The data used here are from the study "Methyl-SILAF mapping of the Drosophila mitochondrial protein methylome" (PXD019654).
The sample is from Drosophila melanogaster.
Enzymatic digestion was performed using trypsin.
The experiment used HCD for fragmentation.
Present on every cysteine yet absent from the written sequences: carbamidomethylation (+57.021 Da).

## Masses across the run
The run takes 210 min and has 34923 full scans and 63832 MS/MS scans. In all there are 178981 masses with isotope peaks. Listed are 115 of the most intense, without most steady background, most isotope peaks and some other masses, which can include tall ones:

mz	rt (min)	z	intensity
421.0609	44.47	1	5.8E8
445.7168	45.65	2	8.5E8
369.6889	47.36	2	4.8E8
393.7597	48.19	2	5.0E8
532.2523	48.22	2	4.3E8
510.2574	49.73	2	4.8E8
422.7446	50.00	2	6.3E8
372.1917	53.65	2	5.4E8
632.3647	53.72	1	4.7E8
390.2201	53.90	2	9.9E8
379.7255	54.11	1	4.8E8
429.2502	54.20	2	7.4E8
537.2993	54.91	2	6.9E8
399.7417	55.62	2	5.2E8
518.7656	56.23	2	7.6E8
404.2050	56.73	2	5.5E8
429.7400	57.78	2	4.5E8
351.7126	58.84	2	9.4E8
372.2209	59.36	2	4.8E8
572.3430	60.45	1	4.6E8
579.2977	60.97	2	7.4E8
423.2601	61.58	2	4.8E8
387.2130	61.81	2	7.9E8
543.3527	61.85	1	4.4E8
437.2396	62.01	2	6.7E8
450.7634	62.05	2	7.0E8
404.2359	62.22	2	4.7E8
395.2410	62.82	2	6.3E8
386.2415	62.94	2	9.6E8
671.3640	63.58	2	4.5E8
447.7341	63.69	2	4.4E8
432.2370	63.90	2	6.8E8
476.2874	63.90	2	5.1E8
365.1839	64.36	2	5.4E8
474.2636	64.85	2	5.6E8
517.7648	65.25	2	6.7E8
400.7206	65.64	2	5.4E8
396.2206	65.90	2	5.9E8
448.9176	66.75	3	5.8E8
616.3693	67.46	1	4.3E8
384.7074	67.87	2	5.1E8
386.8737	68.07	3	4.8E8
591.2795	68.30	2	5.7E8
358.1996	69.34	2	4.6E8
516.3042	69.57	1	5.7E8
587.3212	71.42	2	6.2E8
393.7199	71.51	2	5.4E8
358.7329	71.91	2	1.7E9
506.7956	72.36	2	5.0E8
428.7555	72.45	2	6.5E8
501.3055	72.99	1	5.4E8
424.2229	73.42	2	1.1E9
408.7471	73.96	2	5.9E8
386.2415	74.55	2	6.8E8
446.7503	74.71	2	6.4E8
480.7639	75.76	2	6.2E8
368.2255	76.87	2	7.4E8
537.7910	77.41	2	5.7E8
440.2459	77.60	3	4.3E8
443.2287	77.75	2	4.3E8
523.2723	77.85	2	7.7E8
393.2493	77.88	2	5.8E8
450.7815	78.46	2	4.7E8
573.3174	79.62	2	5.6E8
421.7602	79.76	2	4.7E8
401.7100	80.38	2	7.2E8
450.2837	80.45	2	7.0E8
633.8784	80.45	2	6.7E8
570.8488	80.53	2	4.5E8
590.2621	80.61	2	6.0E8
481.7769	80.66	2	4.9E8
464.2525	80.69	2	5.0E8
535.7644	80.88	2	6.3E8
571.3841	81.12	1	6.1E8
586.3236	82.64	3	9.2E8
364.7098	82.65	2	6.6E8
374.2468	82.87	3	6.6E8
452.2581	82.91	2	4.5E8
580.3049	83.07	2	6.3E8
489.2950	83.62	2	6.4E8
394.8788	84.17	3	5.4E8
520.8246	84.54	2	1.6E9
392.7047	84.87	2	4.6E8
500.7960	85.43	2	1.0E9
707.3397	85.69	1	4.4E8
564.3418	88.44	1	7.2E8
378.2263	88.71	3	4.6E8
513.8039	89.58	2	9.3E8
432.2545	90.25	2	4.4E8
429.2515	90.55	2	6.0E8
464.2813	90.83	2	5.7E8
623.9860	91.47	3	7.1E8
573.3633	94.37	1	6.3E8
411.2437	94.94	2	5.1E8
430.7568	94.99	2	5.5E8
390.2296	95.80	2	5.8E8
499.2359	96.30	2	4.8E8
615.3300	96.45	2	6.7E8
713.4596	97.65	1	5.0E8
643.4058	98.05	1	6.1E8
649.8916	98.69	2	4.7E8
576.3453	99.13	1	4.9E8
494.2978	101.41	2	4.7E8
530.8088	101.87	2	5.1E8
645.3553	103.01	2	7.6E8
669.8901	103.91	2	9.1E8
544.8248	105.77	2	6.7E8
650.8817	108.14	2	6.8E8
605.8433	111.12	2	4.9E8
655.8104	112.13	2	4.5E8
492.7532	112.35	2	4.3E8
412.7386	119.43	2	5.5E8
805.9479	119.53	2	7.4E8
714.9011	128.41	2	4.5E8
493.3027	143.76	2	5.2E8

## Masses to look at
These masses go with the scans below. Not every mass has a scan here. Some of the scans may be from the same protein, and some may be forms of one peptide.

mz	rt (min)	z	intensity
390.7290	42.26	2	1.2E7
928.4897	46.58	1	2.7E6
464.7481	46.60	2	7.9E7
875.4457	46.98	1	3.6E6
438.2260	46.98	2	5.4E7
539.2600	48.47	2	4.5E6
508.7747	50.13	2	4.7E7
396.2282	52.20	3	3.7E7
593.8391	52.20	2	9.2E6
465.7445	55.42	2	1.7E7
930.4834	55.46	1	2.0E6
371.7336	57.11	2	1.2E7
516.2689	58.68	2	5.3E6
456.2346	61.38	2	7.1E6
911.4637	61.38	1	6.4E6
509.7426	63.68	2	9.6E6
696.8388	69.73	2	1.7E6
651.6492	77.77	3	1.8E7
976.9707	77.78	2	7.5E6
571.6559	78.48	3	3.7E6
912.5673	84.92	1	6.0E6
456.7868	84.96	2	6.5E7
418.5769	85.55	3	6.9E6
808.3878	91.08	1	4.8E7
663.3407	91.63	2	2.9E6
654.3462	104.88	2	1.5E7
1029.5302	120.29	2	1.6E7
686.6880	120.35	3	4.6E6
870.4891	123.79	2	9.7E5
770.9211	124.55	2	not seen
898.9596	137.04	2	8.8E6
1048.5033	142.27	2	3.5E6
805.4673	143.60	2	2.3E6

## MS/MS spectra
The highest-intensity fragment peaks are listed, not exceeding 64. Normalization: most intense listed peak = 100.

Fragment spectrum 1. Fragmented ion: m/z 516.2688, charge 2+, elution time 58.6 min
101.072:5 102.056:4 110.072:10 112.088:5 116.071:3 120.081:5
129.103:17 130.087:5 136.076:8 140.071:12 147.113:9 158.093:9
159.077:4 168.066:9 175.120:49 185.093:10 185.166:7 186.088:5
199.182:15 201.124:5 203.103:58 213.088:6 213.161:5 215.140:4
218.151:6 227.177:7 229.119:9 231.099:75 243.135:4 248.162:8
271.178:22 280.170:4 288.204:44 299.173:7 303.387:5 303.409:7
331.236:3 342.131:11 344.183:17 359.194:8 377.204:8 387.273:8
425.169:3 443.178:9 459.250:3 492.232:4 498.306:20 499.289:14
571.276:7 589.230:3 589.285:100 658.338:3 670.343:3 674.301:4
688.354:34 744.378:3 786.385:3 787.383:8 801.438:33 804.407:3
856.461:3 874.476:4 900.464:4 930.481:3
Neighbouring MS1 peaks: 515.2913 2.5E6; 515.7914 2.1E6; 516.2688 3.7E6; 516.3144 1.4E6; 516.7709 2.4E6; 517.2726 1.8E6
Peptide candidates:
- TEIVPDETK [99%]
What each peak is:
m/z 147.11: y1
m/z 248.16: y2
m/z 377.20: y3
m/z 492.23: y4
m/z 589.29: y5
m/z 688.35: y6
m/z 801.44: y7
m/z 930.48: y8
m/z 231.10: b2
m/z 344.18: b3
m/z 129.10: y1-H2O
m/z 130.09: y1-NH3
m/z 359.19: y3-H2O
m/z 571.28: y5-H2O
m/z 670.34: y6-H2O
m/z 213.09: b2-H2O
m/z 203.10: a2
m/z 185.17: int IV-CO
m/z 213.16: int IV
m/z 215.14: int EI-CO
m/z 243.14: int EI
m/z 342.13: int PDE
m/z 443.18: int PDET
m/z 102.06: imm(E)

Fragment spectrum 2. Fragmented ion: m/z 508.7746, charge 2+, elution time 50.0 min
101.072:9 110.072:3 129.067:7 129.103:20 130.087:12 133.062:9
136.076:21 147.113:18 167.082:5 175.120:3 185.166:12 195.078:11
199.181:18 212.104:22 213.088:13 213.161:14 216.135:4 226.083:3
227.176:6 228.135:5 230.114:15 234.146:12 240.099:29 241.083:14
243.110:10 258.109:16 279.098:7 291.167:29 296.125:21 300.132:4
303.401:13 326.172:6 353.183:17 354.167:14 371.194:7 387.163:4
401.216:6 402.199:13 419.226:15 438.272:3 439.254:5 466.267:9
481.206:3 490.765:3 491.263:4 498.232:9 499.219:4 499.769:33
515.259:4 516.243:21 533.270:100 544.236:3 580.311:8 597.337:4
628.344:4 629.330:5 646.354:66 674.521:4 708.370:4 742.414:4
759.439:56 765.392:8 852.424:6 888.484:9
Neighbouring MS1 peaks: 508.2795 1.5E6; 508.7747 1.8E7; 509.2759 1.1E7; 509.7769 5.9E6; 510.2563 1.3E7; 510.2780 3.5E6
Peptide candidates:
- QELINQGSK [99%]
What each peak is:
m/z 147.11: y1
m/z 234.15: y2
m/z 291.17: y3
m/z 419.23: y4
m/z 533.27: y5
m/z 646.35: y6
m/z 759.44: y7
m/z 888.48: y8
m/z 258.11: b2
m/z 371.19: b3
m/z 129.10: y1-H2O
m/z 130.09: y1-NH3
m/z 216.14: y2-H2O
m/z 401.22: y4-H2O
m/z 402.20: y4-NH3
m/z 515.26: y5-H2O
m/z 516.24: y5-NH3
m/z 628.34: y6-H2O
m/z 629.33: y6-NH3
m/z 742.41: y7-NH3
m/z 240.10: b2-H2O
m/z 241.08: b2-NH3
m/z 353.18: b3-H2O
m/z 354.17: b3-NH3
m/z 466.27: b4-H2O
m/z 580.31: b5-H2O
m/z 708.37: b6-H2O
m/z 765.39: b7-H2O
m/z 852.42: b8-H2O
m/z 101.07: a1
m/z 230.11: a2
m/z 499.77: parent-H2O++
m/z 199.18: int LI-CO
m/z 227.18: int LI
m/z 228.14: int IN
m/z 243.11: int NQ
m/z 300.13: int NQG
m/z 387.16: int NQGS

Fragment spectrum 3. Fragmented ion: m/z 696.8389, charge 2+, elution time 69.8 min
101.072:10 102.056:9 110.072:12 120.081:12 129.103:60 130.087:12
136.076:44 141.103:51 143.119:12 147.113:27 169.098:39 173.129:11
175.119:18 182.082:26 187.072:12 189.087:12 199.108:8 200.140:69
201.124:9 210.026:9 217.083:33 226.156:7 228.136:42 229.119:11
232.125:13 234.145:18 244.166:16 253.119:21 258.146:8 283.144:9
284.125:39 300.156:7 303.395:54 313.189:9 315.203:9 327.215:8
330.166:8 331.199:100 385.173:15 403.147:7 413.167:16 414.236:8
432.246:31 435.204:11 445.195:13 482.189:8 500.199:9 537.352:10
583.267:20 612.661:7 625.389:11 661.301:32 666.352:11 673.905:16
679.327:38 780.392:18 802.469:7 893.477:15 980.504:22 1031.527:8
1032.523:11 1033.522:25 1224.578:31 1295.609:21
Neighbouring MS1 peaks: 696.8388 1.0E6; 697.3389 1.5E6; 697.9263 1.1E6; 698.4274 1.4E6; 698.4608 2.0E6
Peptide candidates:
- PADESLNAYTPSK [99%]
What each peak is:
m/z 147.11: y1
m/z 234.15: y2
m/z 331.20: y3
m/z 432.25: y4
m/z 666.35: y6
m/z 780.39: y7
m/z 893.48: y8
m/z 980.50: y9
m/z 1224.58: y11
m/z 1295.61: y12
m/z 169.10: b2
m/z 284.13: b3
m/z 413.17: b4
m/z 500.20: b5
m/z 129.10: y1-H2O
m/z 130.09: y1-NH3
m/z 313.19: y3-H2O
m/z 414.24: y4-H2O
m/z 482.19: b5-H2O
m/z 141.10: a2
m/z 385.17: a4
m/z 173.13: int SL-CO
m/z 187.07: int AD
m/z 189.09: int ES-CO
m/z 199.11: int TP
m/z 200.14: int LN-CO
m/z 201.12: int SL
m/z 217.08: int ES
m/z 228.14: int LN
m/z 330.17: int ESL
m/z 403.15: int ADES
m/z 445.20: int DESL
m/z 102.06: imm(E)
m/z 136.08: imm(Y)

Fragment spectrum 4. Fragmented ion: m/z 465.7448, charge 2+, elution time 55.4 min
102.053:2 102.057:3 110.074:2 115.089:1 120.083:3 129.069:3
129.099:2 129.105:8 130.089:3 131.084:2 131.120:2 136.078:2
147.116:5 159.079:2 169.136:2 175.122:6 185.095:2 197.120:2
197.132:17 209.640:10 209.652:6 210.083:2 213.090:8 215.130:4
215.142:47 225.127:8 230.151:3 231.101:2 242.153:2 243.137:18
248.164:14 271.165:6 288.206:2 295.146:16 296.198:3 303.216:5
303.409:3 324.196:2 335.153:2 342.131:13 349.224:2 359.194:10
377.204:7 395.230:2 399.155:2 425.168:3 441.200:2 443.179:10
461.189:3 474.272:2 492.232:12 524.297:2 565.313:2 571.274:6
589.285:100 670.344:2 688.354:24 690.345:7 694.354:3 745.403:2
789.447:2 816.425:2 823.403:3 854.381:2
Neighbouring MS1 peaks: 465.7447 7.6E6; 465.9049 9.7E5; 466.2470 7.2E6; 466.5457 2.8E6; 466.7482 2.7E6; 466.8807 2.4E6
Relative to scan 1, this peptide measures about 101.05 Da lighter. Shared peaks include scan 1's y1, y2, y3, y4, y5 and y6. Moved by the same mass: scan 1's b3 to 243.14 (b2 here).
Peptide candidates:
- EIVPDETK [99%]
What each peak is:
m/z 147.12: y1
m/z 248.16: y2
m/z 377.20: y3
m/z 492.23: y4
m/z 589.29: y5
m/z 295.15: y5++
m/z 688.35: y6
m/z 243.14: b2
m/z 130.09: y1-NH3
m/z 230.15: y2-H2O
m/z 359.19: y3-H2O
m/z 571.27: y5-H2O
m/z 670.34: y6-H2O
m/z 225.13: b2-H2O
m/z 324.20: b3-H2O
m/z 102.05: a1
m/z 215.14: a2
m/z 342.13: int PDE
m/z 441.20: int VPDE
m/z 443.18: int PDET

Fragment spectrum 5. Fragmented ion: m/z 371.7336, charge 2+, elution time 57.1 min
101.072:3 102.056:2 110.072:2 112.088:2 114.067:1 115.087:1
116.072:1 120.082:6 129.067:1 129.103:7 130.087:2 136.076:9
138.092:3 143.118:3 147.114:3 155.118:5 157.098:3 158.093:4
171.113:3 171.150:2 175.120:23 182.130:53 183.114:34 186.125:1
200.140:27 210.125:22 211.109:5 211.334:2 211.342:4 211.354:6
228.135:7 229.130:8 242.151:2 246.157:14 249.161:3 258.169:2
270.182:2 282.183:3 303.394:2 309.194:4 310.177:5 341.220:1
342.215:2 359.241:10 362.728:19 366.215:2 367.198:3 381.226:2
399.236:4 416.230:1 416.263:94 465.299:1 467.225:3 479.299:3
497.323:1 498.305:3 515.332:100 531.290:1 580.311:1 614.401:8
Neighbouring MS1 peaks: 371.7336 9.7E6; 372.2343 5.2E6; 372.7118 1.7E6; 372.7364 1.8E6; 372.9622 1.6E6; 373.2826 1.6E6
Peptide candidates:
- QVVGLAR [99%]
What each peak is:
m/z 175.12: y1
m/z 246.16: y2
m/z 359.24: y3
m/z 416.26: y4
m/z 515.33: y5
m/z 258.17: y5++
m/z 614.40: y6
m/z 228.14: b2
m/z 158.09: y1-NH3
m/z 229.13: y2-NH3
m/z 342.22: y3-NH3
m/z 399.24: y4-NH3
m/z 498.31: y5-NH3
m/z 210.13: b2-H2O
m/z 211.11: b2-NH3
m/z 309.19: b3-H2O
m/z 310.18: b3-NH3
m/z 366.22: b4-H2O
m/z 367.20: b4-NH3
m/z 479.30: b5-H2O
m/z 101.07: a1
m/z 200.14: a2
m/z 362.73: parent-H2O++
m/z 129.10: int VG-CO
m/z 143.12: int GL-CO
m/z 157.10: int VG
m/z 171.11: int GL
m/z 242.15: int GLA
m/z 270.18: int VGL
m/z 341.22: int VGLA
m/z 112.09: imm(R-NH3)

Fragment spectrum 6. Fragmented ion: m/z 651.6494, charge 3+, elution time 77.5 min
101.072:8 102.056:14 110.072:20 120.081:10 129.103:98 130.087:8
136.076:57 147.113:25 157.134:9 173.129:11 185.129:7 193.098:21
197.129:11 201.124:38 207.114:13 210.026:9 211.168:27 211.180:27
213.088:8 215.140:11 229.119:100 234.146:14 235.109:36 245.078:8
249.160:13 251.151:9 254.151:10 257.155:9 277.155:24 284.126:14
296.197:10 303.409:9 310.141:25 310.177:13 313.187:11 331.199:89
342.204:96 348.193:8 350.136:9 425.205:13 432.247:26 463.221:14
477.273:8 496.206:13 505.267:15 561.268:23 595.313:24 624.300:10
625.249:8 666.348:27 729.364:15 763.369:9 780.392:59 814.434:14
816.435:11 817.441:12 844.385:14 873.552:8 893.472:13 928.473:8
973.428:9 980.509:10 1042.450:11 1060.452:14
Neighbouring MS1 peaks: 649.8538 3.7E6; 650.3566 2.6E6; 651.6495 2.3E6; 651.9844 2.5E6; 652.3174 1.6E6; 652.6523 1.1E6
Compared with scan 3, the neutral mass is about 560.26 Da heavier. The peaks in common include scan 3's y1, y2, y3, y4, y6, y7, y8 and y9. Shifted by that mass: that scan's b2 to 729.36 (b7 here), b3 to 844.39 (b8 here), b4 to 973.43 (b9 here), b5 to 1060.45 (b10 here).
Peptide candidates:
- GYKPDPADESLNAYTPSK [99%]
What each peak is:
m/z 147.11: y1
m/z 234.15: y2
m/z 331.20: y3
m/z 432.25: y4
m/z 595.31: y5
m/z 666.35: y6
m/z 780.39: y7
m/z 893.47: y8
m/z 980.51: y9
m/z 561.27: b5
m/z 729.36: b7
m/z 844.39: b8
m/z 973.43: b9
m/z 1060.45: b10
m/z 129.10: y1-H2O
m/z 130.09: y1-NH3
m/z 313.19: y3-H2O
m/z 763.37: y7-NH3
m/z 1042.45: b10-H2O
m/z 193.10: a2
m/z 284.13: int DPA
m/z 310.14: int PDP
m/z 496.21: int PDPAD
m/z 625.25: int PDPADE
m/z 102.06: imm(E)
m/z 136.08: imm(Y)

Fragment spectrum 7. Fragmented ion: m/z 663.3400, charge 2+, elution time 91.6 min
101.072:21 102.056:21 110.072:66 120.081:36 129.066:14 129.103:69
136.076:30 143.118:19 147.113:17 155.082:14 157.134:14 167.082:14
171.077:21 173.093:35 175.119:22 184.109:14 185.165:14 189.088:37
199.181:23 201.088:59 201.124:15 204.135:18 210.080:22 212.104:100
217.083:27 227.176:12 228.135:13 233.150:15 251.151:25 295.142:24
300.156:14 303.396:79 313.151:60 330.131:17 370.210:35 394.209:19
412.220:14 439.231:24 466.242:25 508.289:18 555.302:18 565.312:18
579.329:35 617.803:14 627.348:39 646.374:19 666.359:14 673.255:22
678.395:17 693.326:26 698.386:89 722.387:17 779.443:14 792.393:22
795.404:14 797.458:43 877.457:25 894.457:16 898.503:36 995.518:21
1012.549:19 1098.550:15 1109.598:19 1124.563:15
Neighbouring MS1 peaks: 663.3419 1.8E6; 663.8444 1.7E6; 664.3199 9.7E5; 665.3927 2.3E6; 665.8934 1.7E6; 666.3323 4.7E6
Peptide candidates:
- TDPNTVAGSLHIT [99%]
What each peak is:
m/z 233.15: y2
m/z 370.21: y3
m/z 627.35: y6
m/z 698.39: y7
m/z 797.46: y8
m/z 898.50: y9
m/z 1012.55: y10
m/z 1109.60: y11
m/z 555.30: y11++
m/z 217.08: b2
m/z 102.06: y1-H2O
m/z 779.44: y8-H2O
m/z 995.52: y10-NH3
m/z 189.09: a2
m/z 228.14: int VAG
m/z 295.14: int PNT-H2O
m/z 313.15: int PNT
m/z 412.22: int PNTV
m/z 110.07: imm(H)

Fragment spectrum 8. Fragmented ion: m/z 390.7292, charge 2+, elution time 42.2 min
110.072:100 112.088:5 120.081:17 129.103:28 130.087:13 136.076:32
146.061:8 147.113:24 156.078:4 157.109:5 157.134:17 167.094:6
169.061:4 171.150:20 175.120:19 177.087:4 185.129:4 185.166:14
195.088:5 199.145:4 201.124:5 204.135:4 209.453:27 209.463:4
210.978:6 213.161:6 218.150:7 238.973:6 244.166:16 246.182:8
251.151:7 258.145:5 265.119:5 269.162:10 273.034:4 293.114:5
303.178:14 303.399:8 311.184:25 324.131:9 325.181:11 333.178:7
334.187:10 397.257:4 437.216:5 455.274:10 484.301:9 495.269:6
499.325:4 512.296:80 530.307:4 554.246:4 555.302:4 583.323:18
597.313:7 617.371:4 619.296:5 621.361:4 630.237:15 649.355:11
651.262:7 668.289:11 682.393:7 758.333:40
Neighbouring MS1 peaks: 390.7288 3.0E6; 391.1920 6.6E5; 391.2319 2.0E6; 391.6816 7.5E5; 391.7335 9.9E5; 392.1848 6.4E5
Peptide candidates:
- RQVAGHL [55%]
- RQVAGHI [10%]
What each peak is (top candidate):
m/z 269.16: y2
m/z 455.27: b4
m/z 512.30: b5
m/z 649.36: b6
m/z 325.18: b6++
m/z 251.15: y2-H2O
m/z 495.27: b5-NH3
m/z 484.30: a5
m/z 621.36: a6
m/z 110.07: imm(H)
m/z 112.09: imm(R-NH3)

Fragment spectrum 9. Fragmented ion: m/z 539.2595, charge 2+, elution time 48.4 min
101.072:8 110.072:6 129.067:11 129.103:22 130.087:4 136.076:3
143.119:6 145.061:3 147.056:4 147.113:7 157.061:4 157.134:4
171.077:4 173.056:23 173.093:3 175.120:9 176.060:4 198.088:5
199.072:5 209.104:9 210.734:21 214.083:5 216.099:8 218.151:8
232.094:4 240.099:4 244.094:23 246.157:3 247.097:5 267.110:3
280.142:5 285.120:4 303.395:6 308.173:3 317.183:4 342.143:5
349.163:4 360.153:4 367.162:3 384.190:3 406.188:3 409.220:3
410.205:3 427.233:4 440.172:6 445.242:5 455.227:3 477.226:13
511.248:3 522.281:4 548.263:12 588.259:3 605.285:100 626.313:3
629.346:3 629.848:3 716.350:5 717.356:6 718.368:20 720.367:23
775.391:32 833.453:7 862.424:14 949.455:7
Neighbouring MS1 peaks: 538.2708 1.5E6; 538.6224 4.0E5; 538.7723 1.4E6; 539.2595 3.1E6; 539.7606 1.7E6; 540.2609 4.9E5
Peptide candidates:
- GASSGIGAACAR [99%]
What each peak is:
m/z 175.12: y1
m/z 246.16: y2
m/z 406.19: y3
m/z 477.23: y4
m/z 548.26: y5
m/z 605.29: y6
m/z 718.37: y7
m/z 775.39: y8
m/z 862.42: y9
m/z 949.46: y10
m/z 129.07: b2
m/z 216.10: b3
m/z 360.15: b5
m/z 588.26: y6-NH3
m/z 198.09: b3-H2O
m/z 285.12: b4-H2O
m/z 342.14: b5-H2O
m/z 455.23: b6-H2O
m/z 101.07: a2
m/z 145.06: int SG
m/z 214.08: int SSG-H2O
m/z 232.09: int SSG

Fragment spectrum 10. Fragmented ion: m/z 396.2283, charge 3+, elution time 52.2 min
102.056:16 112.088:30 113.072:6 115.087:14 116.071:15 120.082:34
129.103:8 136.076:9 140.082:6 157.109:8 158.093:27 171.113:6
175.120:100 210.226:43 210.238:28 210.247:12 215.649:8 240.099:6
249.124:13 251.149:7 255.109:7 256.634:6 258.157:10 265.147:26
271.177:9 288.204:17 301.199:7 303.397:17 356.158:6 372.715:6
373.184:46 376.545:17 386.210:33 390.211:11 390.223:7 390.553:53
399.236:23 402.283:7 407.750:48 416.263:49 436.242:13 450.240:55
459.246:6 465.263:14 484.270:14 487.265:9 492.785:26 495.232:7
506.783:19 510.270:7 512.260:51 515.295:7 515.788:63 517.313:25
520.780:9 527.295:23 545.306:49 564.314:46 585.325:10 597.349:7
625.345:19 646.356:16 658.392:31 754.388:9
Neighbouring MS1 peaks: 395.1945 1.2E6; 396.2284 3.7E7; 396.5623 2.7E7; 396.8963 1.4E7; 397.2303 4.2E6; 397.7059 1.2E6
Peptide candidates:
- RTDRLEQLR [99%]
What each peak is:
m/z 175.12: y1
m/z 288.20: y2
m/z 416.26: y3
m/z 545.31: y4
m/z 658.39: y5
m/z 407.75: y6++
m/z 465.26: y7++
m/z 515.79: y8++
m/z 258.16: b2
m/z 373.18: b3
m/z 265.15: b4++
m/z 386.21: b6++
m/z 450.24: b7++
m/z 506.78: b8++
m/z 157.11: y1-H2O
m/z 158.09: y1-NH3
m/z 271.18: y2-NH3
m/z 399.24: y3-NH3
m/z 527.30: y4-H2O
m/z 356.16: b3-NH3
m/z 512.26: b4-NH3
m/z 256.63: b4-NH3++
m/z 625.35: b5-NH3
m/z 754.39: b6-NH3
m/z 390.22: parent-H2O+++
m/z 390.55: parent-NH3+++
m/z 102.06: imm(E)
m/z 112.09: imm(R-NH3)

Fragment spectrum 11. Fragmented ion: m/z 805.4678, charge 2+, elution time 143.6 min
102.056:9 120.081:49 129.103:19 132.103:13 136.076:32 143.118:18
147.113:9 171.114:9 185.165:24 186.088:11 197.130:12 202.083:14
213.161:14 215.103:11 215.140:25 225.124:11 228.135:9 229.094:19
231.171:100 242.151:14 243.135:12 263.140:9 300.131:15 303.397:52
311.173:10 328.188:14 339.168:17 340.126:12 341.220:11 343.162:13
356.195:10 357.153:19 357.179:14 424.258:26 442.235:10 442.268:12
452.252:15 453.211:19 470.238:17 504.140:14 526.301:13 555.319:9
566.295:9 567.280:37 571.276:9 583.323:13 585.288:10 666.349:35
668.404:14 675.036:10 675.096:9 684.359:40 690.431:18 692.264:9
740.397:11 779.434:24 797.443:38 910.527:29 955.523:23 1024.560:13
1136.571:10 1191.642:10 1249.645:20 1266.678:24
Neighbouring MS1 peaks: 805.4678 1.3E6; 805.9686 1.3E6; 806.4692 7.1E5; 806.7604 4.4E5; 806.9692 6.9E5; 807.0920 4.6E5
Peptide candidates:
- ELGGIDVLINNAGIVL [99%]
What each peak is:
m/z 132.10: y1
m/z 231.17: y2
m/z 243.14: b2
m/z 357.18: b4
m/z 585.29: b6
m/z 684.36: b7
m/z 797.44: b8
m/z 910.53: b9
m/z 1266.68: b13
m/z 213.16: y2-H2O
m/z 225.12: b2-H2O
m/z 339.17: b4-H2O
m/z 452.25: b5-H2O
m/z 567.28: b6-H2O
m/z 666.35: b7-H2O
m/z 779.43: b8-H2O
m/z 1191.64: b12-H2O
m/z 1249.65: b13-NH3
m/z 102.06: a1
m/z 215.14: a2
m/z 143.12: int LG-CO
m/z 171.11: int LG
m/z 186.09: int NA
m/z 215.10: int DV
m/z 228.14: int IN
m/z 229.09: int NN
m/z 242.15: int AGI
m/z 300.13: int NNA
m/z 328.19: int IDV
m/z 341.22: int LIN
m/z 343.16: int GGID
m/z 356.20: int NAGI
m/z 357.15: int NNAG

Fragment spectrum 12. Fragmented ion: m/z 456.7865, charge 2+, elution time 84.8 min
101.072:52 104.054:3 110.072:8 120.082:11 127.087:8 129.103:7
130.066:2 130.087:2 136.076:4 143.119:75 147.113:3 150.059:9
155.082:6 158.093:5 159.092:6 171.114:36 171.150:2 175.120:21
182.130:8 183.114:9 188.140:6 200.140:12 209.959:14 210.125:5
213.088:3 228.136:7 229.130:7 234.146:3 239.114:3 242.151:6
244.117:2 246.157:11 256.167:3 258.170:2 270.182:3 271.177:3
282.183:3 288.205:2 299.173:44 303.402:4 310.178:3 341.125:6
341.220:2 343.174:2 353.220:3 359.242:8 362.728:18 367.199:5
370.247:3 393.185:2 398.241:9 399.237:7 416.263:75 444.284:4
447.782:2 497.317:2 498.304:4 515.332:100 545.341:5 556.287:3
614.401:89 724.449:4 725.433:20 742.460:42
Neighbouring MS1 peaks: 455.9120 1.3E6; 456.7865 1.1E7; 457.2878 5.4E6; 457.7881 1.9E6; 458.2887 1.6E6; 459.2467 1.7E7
Against scan 5, this peptide measures about 170.11 Da heavier. Shared peaks include that scan's y1, y2, y3, y4, y5, y5++ and y6. Moved by the same mass: scan 5's b2 to 398.24 (b4 here).
Peptide candidates:
- GLQVVGLAR [99%]
What each peak is:
m/z 175.12: y1
m/z 246.16: y2
m/z 359.24: y3
m/z 416.26: y4
m/z 515.33: y5
m/z 258.17: y5++
m/z 614.40: y6
m/z 742.46: y7
m/z 171.11: b2
m/z 299.17: b3
m/z 398.24: b4
m/z 158.09: y1-NH3
m/z 229.13: y2-NH3
m/z 399.24: y4-NH3
m/z 498.30: y5-NH3
m/z 725.43: y7-NH3
m/z 143.12: a2
m/z 271.18: a3
m/z 370.25: a4
m/z 447.78: parent-H2O++
m/z 200.14: int QV-CO
m/z 228.14: int QV
m/z 242.15: int LQ
m/z 256.17: int VVG
m/z 270.18: int VGL
m/z 341.22: int LQV
m/z 101.07: imm(Q)

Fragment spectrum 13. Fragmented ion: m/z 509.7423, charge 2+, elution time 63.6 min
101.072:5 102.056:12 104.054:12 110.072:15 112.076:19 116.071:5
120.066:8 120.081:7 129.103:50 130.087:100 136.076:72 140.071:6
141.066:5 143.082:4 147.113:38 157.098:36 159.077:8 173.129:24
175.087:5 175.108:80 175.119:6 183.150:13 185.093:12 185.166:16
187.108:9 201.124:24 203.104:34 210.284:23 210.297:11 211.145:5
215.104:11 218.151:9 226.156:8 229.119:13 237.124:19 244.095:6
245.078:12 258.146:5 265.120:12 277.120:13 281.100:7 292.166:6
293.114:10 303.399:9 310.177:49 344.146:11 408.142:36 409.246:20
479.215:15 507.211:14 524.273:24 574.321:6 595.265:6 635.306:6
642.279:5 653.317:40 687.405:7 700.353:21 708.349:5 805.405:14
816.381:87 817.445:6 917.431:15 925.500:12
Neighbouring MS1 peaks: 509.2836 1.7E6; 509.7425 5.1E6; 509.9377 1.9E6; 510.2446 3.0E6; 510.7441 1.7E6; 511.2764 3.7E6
Peptide candidates:
- TTYEDVYK [99%]
What each peak is:
m/z 147.11: y1
m/z 310.18: y2
m/z 409.25: y3
m/z 524.27: y4
m/z 653.32: y5
m/z 816.38: y6
m/z 917.43: y7
m/z 203.10: b2
m/z 129.10: y1-H2O
m/z 130.09: y1-NH3
m/z 292.17: y2-H2O
m/z 635.31: y5-H2O
m/z 185.09: b2-H2O
m/z 175.11: a2
m/z 187.11: int DV-CO
m/z 215.10: int DV
m/z 237.12: int TY-CO
m/z 245.08: int ED
m/z 265.12: int TY
m/z 293.11: int YE
m/z 344.15: int EDV
m/z 408.14: int YED
m/z 507.21: int YEDV
m/z 102.06: imm(E)
m/z 136.08: imm(Y)

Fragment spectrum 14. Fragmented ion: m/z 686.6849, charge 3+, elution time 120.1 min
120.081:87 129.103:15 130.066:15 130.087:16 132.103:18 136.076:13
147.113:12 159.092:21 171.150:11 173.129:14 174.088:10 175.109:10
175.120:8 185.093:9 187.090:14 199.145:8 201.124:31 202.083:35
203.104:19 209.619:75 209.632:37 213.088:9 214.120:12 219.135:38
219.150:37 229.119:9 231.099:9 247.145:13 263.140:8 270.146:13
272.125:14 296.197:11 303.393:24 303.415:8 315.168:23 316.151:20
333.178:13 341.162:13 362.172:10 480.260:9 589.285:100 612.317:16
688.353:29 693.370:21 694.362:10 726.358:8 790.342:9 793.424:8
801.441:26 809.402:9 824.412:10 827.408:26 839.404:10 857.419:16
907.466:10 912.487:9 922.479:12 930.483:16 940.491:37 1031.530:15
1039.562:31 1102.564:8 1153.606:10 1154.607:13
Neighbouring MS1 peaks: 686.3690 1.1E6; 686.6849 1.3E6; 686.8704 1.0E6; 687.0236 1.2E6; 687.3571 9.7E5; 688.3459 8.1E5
Compared with scan 1, this peptide measures about 1026.51 Da heavier. The peaks in common include scan 1's y1, y5, y6, y7 and y8.
Peptide candidates:
- TTSINPGWVATEIVPDETK [99%]
What each peak is:
m/z 147.11: y1
m/z 589.29: y5
m/z 688.35: y6
m/z 801.44: y7
m/z 930.48: y8
m/z 1031.53: y9
m/z 1102.56: y10
m/z 694.36: y12++
m/z 203.10: b2
m/z 857.42: b8
m/z 129.10: y1-H2O
m/z 130.09: y1-NH3
m/z 185.09: b2-H2O
m/z 272.13: b3-H2O
m/z 839.40: b8-H2O
m/z 175.11: a2
m/z 315.17: int SIN
m/z 341.16: int PGW
m/z 612.32: int PGWVAT
m/z 159.09: imm(W)

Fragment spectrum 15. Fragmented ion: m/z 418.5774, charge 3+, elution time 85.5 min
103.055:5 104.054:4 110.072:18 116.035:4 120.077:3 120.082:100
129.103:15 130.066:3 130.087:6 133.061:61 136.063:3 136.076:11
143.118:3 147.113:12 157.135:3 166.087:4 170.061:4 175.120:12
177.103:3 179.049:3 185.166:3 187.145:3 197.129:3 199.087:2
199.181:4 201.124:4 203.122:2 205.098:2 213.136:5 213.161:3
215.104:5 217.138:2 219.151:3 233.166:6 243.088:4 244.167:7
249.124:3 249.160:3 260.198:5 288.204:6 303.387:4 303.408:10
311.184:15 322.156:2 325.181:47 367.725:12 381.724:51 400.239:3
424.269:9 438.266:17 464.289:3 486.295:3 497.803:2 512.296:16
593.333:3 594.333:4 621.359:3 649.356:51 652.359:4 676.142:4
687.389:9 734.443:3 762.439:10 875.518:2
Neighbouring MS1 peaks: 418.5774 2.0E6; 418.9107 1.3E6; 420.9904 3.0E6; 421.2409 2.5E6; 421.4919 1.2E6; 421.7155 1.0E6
Peptide candidates:
- RQVAGHLIFVN [95%]
What each peak is:
m/z 133.06: y1
m/z 512.30: b5
m/z 649.36: b6
m/z 325.18: b6++
m/z 762.44: b7
m/z 381.72: b7++
m/z 875.52: b8
m/z 438.27: b8++
m/z 116.04: y1-NH3
m/z 215.10: y2-NH3
m/z 621.36: a6
m/z 734.44: a7
m/z 110.07: imm(H)
m/z 120.08: imm(F)

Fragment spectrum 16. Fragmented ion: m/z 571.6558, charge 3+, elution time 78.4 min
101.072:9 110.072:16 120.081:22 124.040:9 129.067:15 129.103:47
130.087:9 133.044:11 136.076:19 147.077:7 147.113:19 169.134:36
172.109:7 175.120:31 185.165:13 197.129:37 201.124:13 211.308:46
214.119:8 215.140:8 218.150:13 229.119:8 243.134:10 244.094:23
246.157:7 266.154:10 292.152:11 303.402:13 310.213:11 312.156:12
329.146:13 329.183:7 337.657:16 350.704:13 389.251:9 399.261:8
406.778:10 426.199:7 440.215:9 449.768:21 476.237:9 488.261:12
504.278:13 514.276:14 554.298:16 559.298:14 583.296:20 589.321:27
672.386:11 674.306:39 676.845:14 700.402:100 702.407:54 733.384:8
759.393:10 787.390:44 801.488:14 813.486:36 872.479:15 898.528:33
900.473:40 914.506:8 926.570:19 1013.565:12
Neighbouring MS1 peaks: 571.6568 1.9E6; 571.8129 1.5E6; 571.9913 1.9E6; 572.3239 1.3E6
Peptide candidates:
- RSGVNCLILPVDNKK [99%]
What each peak is:
m/z 147.11: y1
m/z 389.25: y3
m/z 504.28: y4
m/z 700.40: y6
m/z 350.70: y6++
m/z 813.49: y7
m/z 926.57: y8
m/z 514.28: b5
m/z 674.31: b6
m/z 337.66: b6++
m/z 787.39: b7
m/z 900.47: b8
m/z 1013.57: b9
m/z 129.10: y1-H2O
m/z 130.09: y1-NH3
m/z 329.15: b6-NH3++
m/z 759.39: a7
m/z 872.48: a8
m/z 310.21: int LPV
m/z 312.16: int PVD
m/z 426.20: int PVDN
m/z 554.30: int PVDNK
m/z 133.04: imm(C(cam))

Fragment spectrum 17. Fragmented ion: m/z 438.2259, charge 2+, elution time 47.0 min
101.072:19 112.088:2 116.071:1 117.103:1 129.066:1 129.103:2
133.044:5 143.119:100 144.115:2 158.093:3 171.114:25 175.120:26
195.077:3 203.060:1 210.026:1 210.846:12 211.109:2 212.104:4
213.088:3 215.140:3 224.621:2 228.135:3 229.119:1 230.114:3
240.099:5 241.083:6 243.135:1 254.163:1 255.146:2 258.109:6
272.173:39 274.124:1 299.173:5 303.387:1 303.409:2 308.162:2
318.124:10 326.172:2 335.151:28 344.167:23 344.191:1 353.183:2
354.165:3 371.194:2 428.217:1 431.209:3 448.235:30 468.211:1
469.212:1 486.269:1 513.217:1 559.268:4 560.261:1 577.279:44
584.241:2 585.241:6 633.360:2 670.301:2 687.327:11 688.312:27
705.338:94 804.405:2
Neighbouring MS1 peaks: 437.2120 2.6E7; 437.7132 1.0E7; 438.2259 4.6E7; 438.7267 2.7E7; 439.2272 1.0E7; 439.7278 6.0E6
Peptide candidates:
- AVQEICR [99%]
What each peak is:
m/z 175.12: y1
m/z 335.15: y2
m/z 448.24: y3
m/z 577.28: y4
m/z 705.34: y5
m/z 804.41: y6
m/z 171.11: b2
m/z 299.17: b3
m/z 428.22: b4
m/z 158.09: y1-NH3
m/z 318.12: y2-NH3
m/z 431.21: y3-NH3
m/z 559.27: y4-H2O
m/z 687.33: y5-H2O
m/z 688.31: y5-NH3
m/z 344.17: y5-H2O++
m/z 143.12: a2
m/z 215.14: int EI-CO
m/z 228.14: int VQ
m/z 230.11: int QE-CO
m/z 240.10: int QE-H2O
m/z 243.14: int EI
m/z 258.11: int QE
m/z 274.12: int IC
m/z 353.18: int QEI-H2O
m/z 371.19: int QEI
m/z 101.07: imm(Q)
m/z 112.09: imm(R-NH3)
m/z 133.04: imm(C(cam))

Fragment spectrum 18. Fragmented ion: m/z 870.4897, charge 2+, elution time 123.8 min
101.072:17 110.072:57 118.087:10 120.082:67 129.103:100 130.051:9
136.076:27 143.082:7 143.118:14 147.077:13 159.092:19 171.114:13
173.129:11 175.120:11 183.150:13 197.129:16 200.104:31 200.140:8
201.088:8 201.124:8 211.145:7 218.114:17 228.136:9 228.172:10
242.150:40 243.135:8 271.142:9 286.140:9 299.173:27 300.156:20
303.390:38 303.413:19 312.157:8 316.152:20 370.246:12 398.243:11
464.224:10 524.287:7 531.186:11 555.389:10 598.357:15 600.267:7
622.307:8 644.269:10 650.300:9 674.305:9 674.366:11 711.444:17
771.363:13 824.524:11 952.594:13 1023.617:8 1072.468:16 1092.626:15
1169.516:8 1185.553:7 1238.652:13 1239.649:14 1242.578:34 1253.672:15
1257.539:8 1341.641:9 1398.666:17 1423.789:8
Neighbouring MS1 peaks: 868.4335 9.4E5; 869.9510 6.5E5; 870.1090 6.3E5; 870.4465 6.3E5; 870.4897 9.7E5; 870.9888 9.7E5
Peptide candidates:
- AKLGEVILQADDVAQAV [90%]
What each peak is:
m/z 118.09: y1
m/z 200.14: b2
m/z 370.25: b4
m/z 598.36: b6
m/z 711.44: b7
m/z 824.52: b8
m/z 952.59: b9
m/z 1023.62: b10
m/z 1253.67: b12
m/z 1423.79: b14
m/z 171.11: y2-H2O
m/z 299.17: y3-H2O
m/z 300.16: y3-NH3
m/z 771.36: y8-NH3
m/z 101.07: imm(Q)

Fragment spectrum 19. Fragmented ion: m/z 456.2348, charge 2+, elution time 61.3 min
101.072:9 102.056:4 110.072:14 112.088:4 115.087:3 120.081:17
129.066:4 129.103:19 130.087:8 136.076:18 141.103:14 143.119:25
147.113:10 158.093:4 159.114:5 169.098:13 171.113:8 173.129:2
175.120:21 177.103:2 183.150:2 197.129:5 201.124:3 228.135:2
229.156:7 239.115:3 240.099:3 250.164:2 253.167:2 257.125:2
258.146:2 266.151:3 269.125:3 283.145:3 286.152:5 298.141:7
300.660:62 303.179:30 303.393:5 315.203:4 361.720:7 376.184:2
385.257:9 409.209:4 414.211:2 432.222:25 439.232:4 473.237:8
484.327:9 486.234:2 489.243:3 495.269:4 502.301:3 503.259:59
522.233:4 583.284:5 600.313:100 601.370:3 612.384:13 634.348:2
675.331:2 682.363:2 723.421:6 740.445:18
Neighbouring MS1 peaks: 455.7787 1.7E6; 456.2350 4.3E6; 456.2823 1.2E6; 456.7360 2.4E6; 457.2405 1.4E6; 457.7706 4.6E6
Peptide candidates:
- [-17.0265]-QSLPAEQR [99%]
What each peak is:
m/z 175.12: y1
m/z 303.18: y2
m/z 432.22: y3
m/z 503.26: y4
m/z 600.31: y5
m/z 300.66: y5++
m/z 409.21: b4
m/z 158.09: y1-NH3
m/z 286.15: y2-NH3
m/z 414.21: y3-H2O
m/z 486.23: y4-NH3
m/z 583.28: y5-NH3
m/z 141.10: int PA-CO
m/z 169.10: int PA
m/z 173.13: int SL-CO
m/z 201.12: int SL
m/z 298.14: int PAE
m/z 101.07: imm(Q)
m/z 102.06: imm(E)
m/z 112.09: imm(R-NH3)

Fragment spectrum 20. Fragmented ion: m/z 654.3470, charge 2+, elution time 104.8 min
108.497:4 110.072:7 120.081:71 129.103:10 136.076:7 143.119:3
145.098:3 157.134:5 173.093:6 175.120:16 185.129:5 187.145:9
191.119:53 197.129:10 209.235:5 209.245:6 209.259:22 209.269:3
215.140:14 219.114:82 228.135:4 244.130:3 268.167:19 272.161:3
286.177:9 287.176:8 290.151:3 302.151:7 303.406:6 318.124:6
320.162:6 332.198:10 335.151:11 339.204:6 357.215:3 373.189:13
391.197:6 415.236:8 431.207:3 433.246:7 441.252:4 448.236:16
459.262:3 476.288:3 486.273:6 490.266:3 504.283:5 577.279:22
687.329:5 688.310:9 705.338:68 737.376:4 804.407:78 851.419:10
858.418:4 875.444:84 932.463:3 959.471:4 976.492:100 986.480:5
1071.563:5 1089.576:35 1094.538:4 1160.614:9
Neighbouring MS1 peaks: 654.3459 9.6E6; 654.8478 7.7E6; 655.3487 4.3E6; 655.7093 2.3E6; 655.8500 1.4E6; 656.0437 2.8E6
Relative to scan 17, the neutral mass is about 432.24 Da heavier. The peaks in common include that scan's y1, y2, y3, y4, y5 and y6.
Peptide candidates:
- FALTAVQEICR [99%]
What each peak is:
m/z 175.12: y1
m/z 335.15: y2
m/z 448.24: y3
m/z 577.28: y4
m/z 705.34: y5
m/z 804.41: y6
m/z 875.44: y7
m/z 976.49: y8
m/z 1089.58: y9
m/z 1160.61: y10
m/z 219.11: b2
m/z 332.20: b3
m/z 433.25: b4
m/z 504.28: b5
m/z 318.12: y2-NH3
m/z 431.21: y3-NH3
m/z 687.33: y5-H2O
m/z 688.31: y5-NH3
m/z 858.42: y7-NH3
m/z 959.47: y8-NH3
m/z 1071.56: y9-H2O
m/z 415.24: b4-H2O
m/z 486.27: b5-H2O
m/z 191.12: a2
m/z 476.29: a5
m/z 145.10: int TA-CO
m/z 157.13: int AL-CO
m/z 173.09: int TA
m/z 185.13: int AL
m/z 187.15: int LT-CO
m/z 197.13: int LT-H2O
m/z 215.14: int LT
m/z 228.14: int VQ
m/z 268.17: int ALT-H2O
m/z 272.16: int TAV
m/z 286.18: int ALT
m/z 357.22: int ALTA
m/z 120.08: imm(F)

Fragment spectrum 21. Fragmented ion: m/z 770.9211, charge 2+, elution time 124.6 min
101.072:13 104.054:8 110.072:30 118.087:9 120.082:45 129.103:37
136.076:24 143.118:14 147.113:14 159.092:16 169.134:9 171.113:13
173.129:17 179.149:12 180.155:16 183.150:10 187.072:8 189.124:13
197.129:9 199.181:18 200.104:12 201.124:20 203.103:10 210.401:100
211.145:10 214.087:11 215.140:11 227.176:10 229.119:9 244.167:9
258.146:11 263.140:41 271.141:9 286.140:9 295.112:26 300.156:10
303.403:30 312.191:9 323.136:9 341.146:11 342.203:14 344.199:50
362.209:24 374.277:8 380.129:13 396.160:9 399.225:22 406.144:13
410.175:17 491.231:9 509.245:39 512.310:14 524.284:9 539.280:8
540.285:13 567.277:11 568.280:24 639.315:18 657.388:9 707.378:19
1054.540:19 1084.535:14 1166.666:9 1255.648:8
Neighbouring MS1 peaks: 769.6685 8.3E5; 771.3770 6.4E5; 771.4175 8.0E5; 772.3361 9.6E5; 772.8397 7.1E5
Relative to scan 18, this peptide measures about 199.14 Da lighter. The peaks in common include that scan's y1. Moved by the same mass: scan 18's b4 to 171.11 (b2 here), b6 to 399.23 (b4 here), b7 to 512.31 (b5 here), b12 to 1054.54 (b10 here).
Peptide candidates:
- LGEVILQADDVAQAV [85%]
What each peak is:
m/z 118.09: y1
m/z 189.12: y2
m/z 171.11: b2
m/z 300.16: b3
m/z 399.23: b4
m/z 512.31: b5
m/z 1054.54: b10
m/z 143.12: a2
m/z 101.07: imm(Q)

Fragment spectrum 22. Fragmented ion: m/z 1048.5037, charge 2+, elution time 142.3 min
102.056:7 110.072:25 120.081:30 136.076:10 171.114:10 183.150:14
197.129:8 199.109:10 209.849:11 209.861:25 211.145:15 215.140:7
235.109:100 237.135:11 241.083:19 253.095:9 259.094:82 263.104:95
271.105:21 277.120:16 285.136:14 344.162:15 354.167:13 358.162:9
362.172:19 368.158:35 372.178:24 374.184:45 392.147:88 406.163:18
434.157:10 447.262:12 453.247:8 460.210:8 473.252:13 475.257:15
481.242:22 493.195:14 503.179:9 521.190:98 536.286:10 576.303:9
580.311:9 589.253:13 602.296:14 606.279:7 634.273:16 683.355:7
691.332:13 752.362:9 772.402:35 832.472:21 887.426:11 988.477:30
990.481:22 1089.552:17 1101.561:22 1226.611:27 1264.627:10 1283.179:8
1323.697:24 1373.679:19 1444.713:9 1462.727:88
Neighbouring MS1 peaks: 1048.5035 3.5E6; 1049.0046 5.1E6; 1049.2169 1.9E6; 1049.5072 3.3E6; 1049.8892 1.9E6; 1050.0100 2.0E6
Peptide candidates:
- DFEELPTYITDGLEVHFA [99%]
What each peak is:
m/z 374.18: y3
m/z 473.25: y4
m/z 602.30: y5
m/z 772.40: y7
m/z 887.43: y8
m/z 988.48: y9
m/z 1101.56: y10
m/z 1264.63: y11
m/z 1462.73: y13
m/z 263.10: b2
m/z 392.15: b3
m/z 521.19: b4
m/z 634.27: b5
m/z 1444.71: y13-H2O
m/z 503.18: b4-H2O
m/z 235.11: a2
m/z 493.20: a4
m/z 606.28: a5
m/z 171.11: int GL
m/z 183.15: int LP-CO
m/z 197.13: int IT-H2O
m/z 199.11: int PT
m/z 211.15: int LP
m/z 215.14: int IT
m/z 237.14: int VH
m/z 241.08: int EE-H2O
m/z 259.09: int EE
m/z 277.12: int FE
m/z 285.14: int HF
m/z 344.16: int PTY-H2O
m/z 354.17: int EEL-H2O
m/z 362.17: int PTY
m/z 372.18: int EEL
m/z 406.16: int FEE
m/z 475.26: int LPTY
m/z 576.30: int PTYIT
m/z 691.33: int PTYITD
m/z 102.06: imm(E)
m/z 110.07: imm(H)
m/z 120.08: imm(F)
m/z 136.08: imm(Y)

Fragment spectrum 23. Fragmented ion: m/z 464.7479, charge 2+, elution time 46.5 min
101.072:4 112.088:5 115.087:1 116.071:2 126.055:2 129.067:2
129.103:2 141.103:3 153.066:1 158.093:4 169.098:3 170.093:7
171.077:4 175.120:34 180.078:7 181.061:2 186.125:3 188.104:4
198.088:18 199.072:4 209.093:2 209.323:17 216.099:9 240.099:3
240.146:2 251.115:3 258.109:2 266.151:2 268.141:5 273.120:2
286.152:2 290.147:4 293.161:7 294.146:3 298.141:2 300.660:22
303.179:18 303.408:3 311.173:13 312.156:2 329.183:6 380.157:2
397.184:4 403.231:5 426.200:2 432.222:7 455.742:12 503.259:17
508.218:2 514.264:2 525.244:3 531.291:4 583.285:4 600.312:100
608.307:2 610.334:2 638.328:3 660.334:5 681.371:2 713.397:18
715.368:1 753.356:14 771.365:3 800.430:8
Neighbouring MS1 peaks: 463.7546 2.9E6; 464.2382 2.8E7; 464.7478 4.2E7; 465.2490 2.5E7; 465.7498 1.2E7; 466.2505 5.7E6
Compared with scan 19, this peptide measures about 17.03 Da heavier. Recurring here: scan 19's y1, y2, y3, y4, y5 and y5++.
Peptide candidates:
- QSLPAEQR [99%]
What each peak is:
m/z 175.12: y1
m/z 303.18: y2
m/z 432.22: y3
m/z 503.26: y4
m/z 600.31: y5
m/z 300.66: y5++
m/z 713.40: y6
m/z 800.43: y7
m/z 216.10: b2
m/z 329.18: b3
m/z 158.09: y1-NH3
m/z 286.15: y2-NH3
m/z 583.29: y5-NH3
m/z 198.09: b2-H2O
m/z 199.07: b2-NH3
m/z 311.17: b3-H2O
m/z 312.16: b3-NH3
m/z 608.31: b6-H2O
m/z 101.07: a1
m/z 188.10: a2
m/z 455.74: parent-H2O++
m/z 141.10: int PA-CO
m/z 169.10: int PA
m/z 240.10: int EQ-H2O
m/z 258.11: int EQ
m/z 298.14: int PAE
m/z 426.20: int PAEQ
m/z 112.09: imm(R-NH3)

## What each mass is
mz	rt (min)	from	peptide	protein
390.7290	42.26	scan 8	RQVAGHL (uncertain)	FI06485p (Q8IRN0), if the peptide is right
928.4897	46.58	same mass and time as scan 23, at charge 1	QSLPAEQR	FI06485p (Q8IRN0)
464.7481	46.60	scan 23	QSLPAEQR	FI06485p (Q8IRN0)
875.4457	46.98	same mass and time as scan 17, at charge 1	AVQEICR	FI06485p (Q8IRN0)
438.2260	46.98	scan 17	AVQEICR	FI06485p (Q8IRN0)
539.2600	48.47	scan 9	GASSGIGAACAR	FI06485p (Q8IRN0)
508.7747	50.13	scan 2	QELINQGSK	FI06485p (Q8IRN0)
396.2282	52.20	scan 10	RTDRLEQLR	FI06485p (Q8IRN0)
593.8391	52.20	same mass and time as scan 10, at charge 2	RTDRLEQLR	FI06485p (Q8IRN0)
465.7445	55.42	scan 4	EIVPDETK	FI06485p (Q8IRN0)
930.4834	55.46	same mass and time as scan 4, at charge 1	EIVPDETK	FI06485p (Q8IRN0)
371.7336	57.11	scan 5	QVVGLAR	FI06485p (Q8IRN0)
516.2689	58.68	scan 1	TEIVPDETK	FI06485p (Q8IRN0)
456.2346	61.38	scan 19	[-17.0265]-QSLPAEQR	FI06485p (Q8IRN0)
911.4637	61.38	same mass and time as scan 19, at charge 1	[-17.0265]-QSLPAEQR	FI06485p (Q8IRN0)
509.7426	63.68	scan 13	TTYEDVYK	Lon
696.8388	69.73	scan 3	PADESLNAYTPSK	FI06485p (Q8IRN0)
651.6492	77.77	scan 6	GYKPDPADESLNAYTPSK	FI06485p (Q8IRN0)
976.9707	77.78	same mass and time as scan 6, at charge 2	GYKPDPADESLNAYTPSK	FI06485p (Q8IRN0)
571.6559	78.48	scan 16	RSGVNCLILPVDNKK	Lon
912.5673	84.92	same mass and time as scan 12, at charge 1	GLQVVGLAR	FI06485p (Q8IRN0)
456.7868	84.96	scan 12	GLQVVGLAR	FI06485p (Q8IRN0)
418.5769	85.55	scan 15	RQVAGHLIFVN	FI06485p (Q8IRN0)
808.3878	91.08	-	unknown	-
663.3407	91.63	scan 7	TDPNTVAGSLHIT	Lon
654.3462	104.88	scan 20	FALTAVQEICR	FI06485p (Q8IRN0)
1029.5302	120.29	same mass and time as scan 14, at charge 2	TTSINPGWVATEIVPDETK	FI06485p (Q8IRN0)
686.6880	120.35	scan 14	TTSINPGWVATEIVPDETK	FI06485p (Q8IRN0)
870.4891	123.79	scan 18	AKLGEVILQADDVAQAV	FI06485p (Q8IRN0)
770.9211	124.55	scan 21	LGEVILQADDVAQAV	FI06485p (Q8IRN0)
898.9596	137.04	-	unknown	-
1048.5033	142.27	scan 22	DFEELPTYITDGLEVHFA	Lon
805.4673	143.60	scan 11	ELGGIDVLINNAGIVL	FI06485p (Q8IRN0)

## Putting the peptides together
- Scans 1, 2, 3, 4, 5, 6, 9, 10, 11, 12, 14, 15, 17, 18, 19, 20, 21 and 23: 17 peptides of FI06485p (CG7090, Q8IRN0). These scans cover residues 13-24, 30-55, 81-96, 133-143, 150-187 and 190-225 of its 249 residues. Scan 8 may belong here too.
- Scans 7, 13, 16 and 22: 4 peptides of Lon protease homolog, mitochondrial (Lon, Q7KUT2). These scans cover residues 834-846 and 947-987 of its 1024 residues.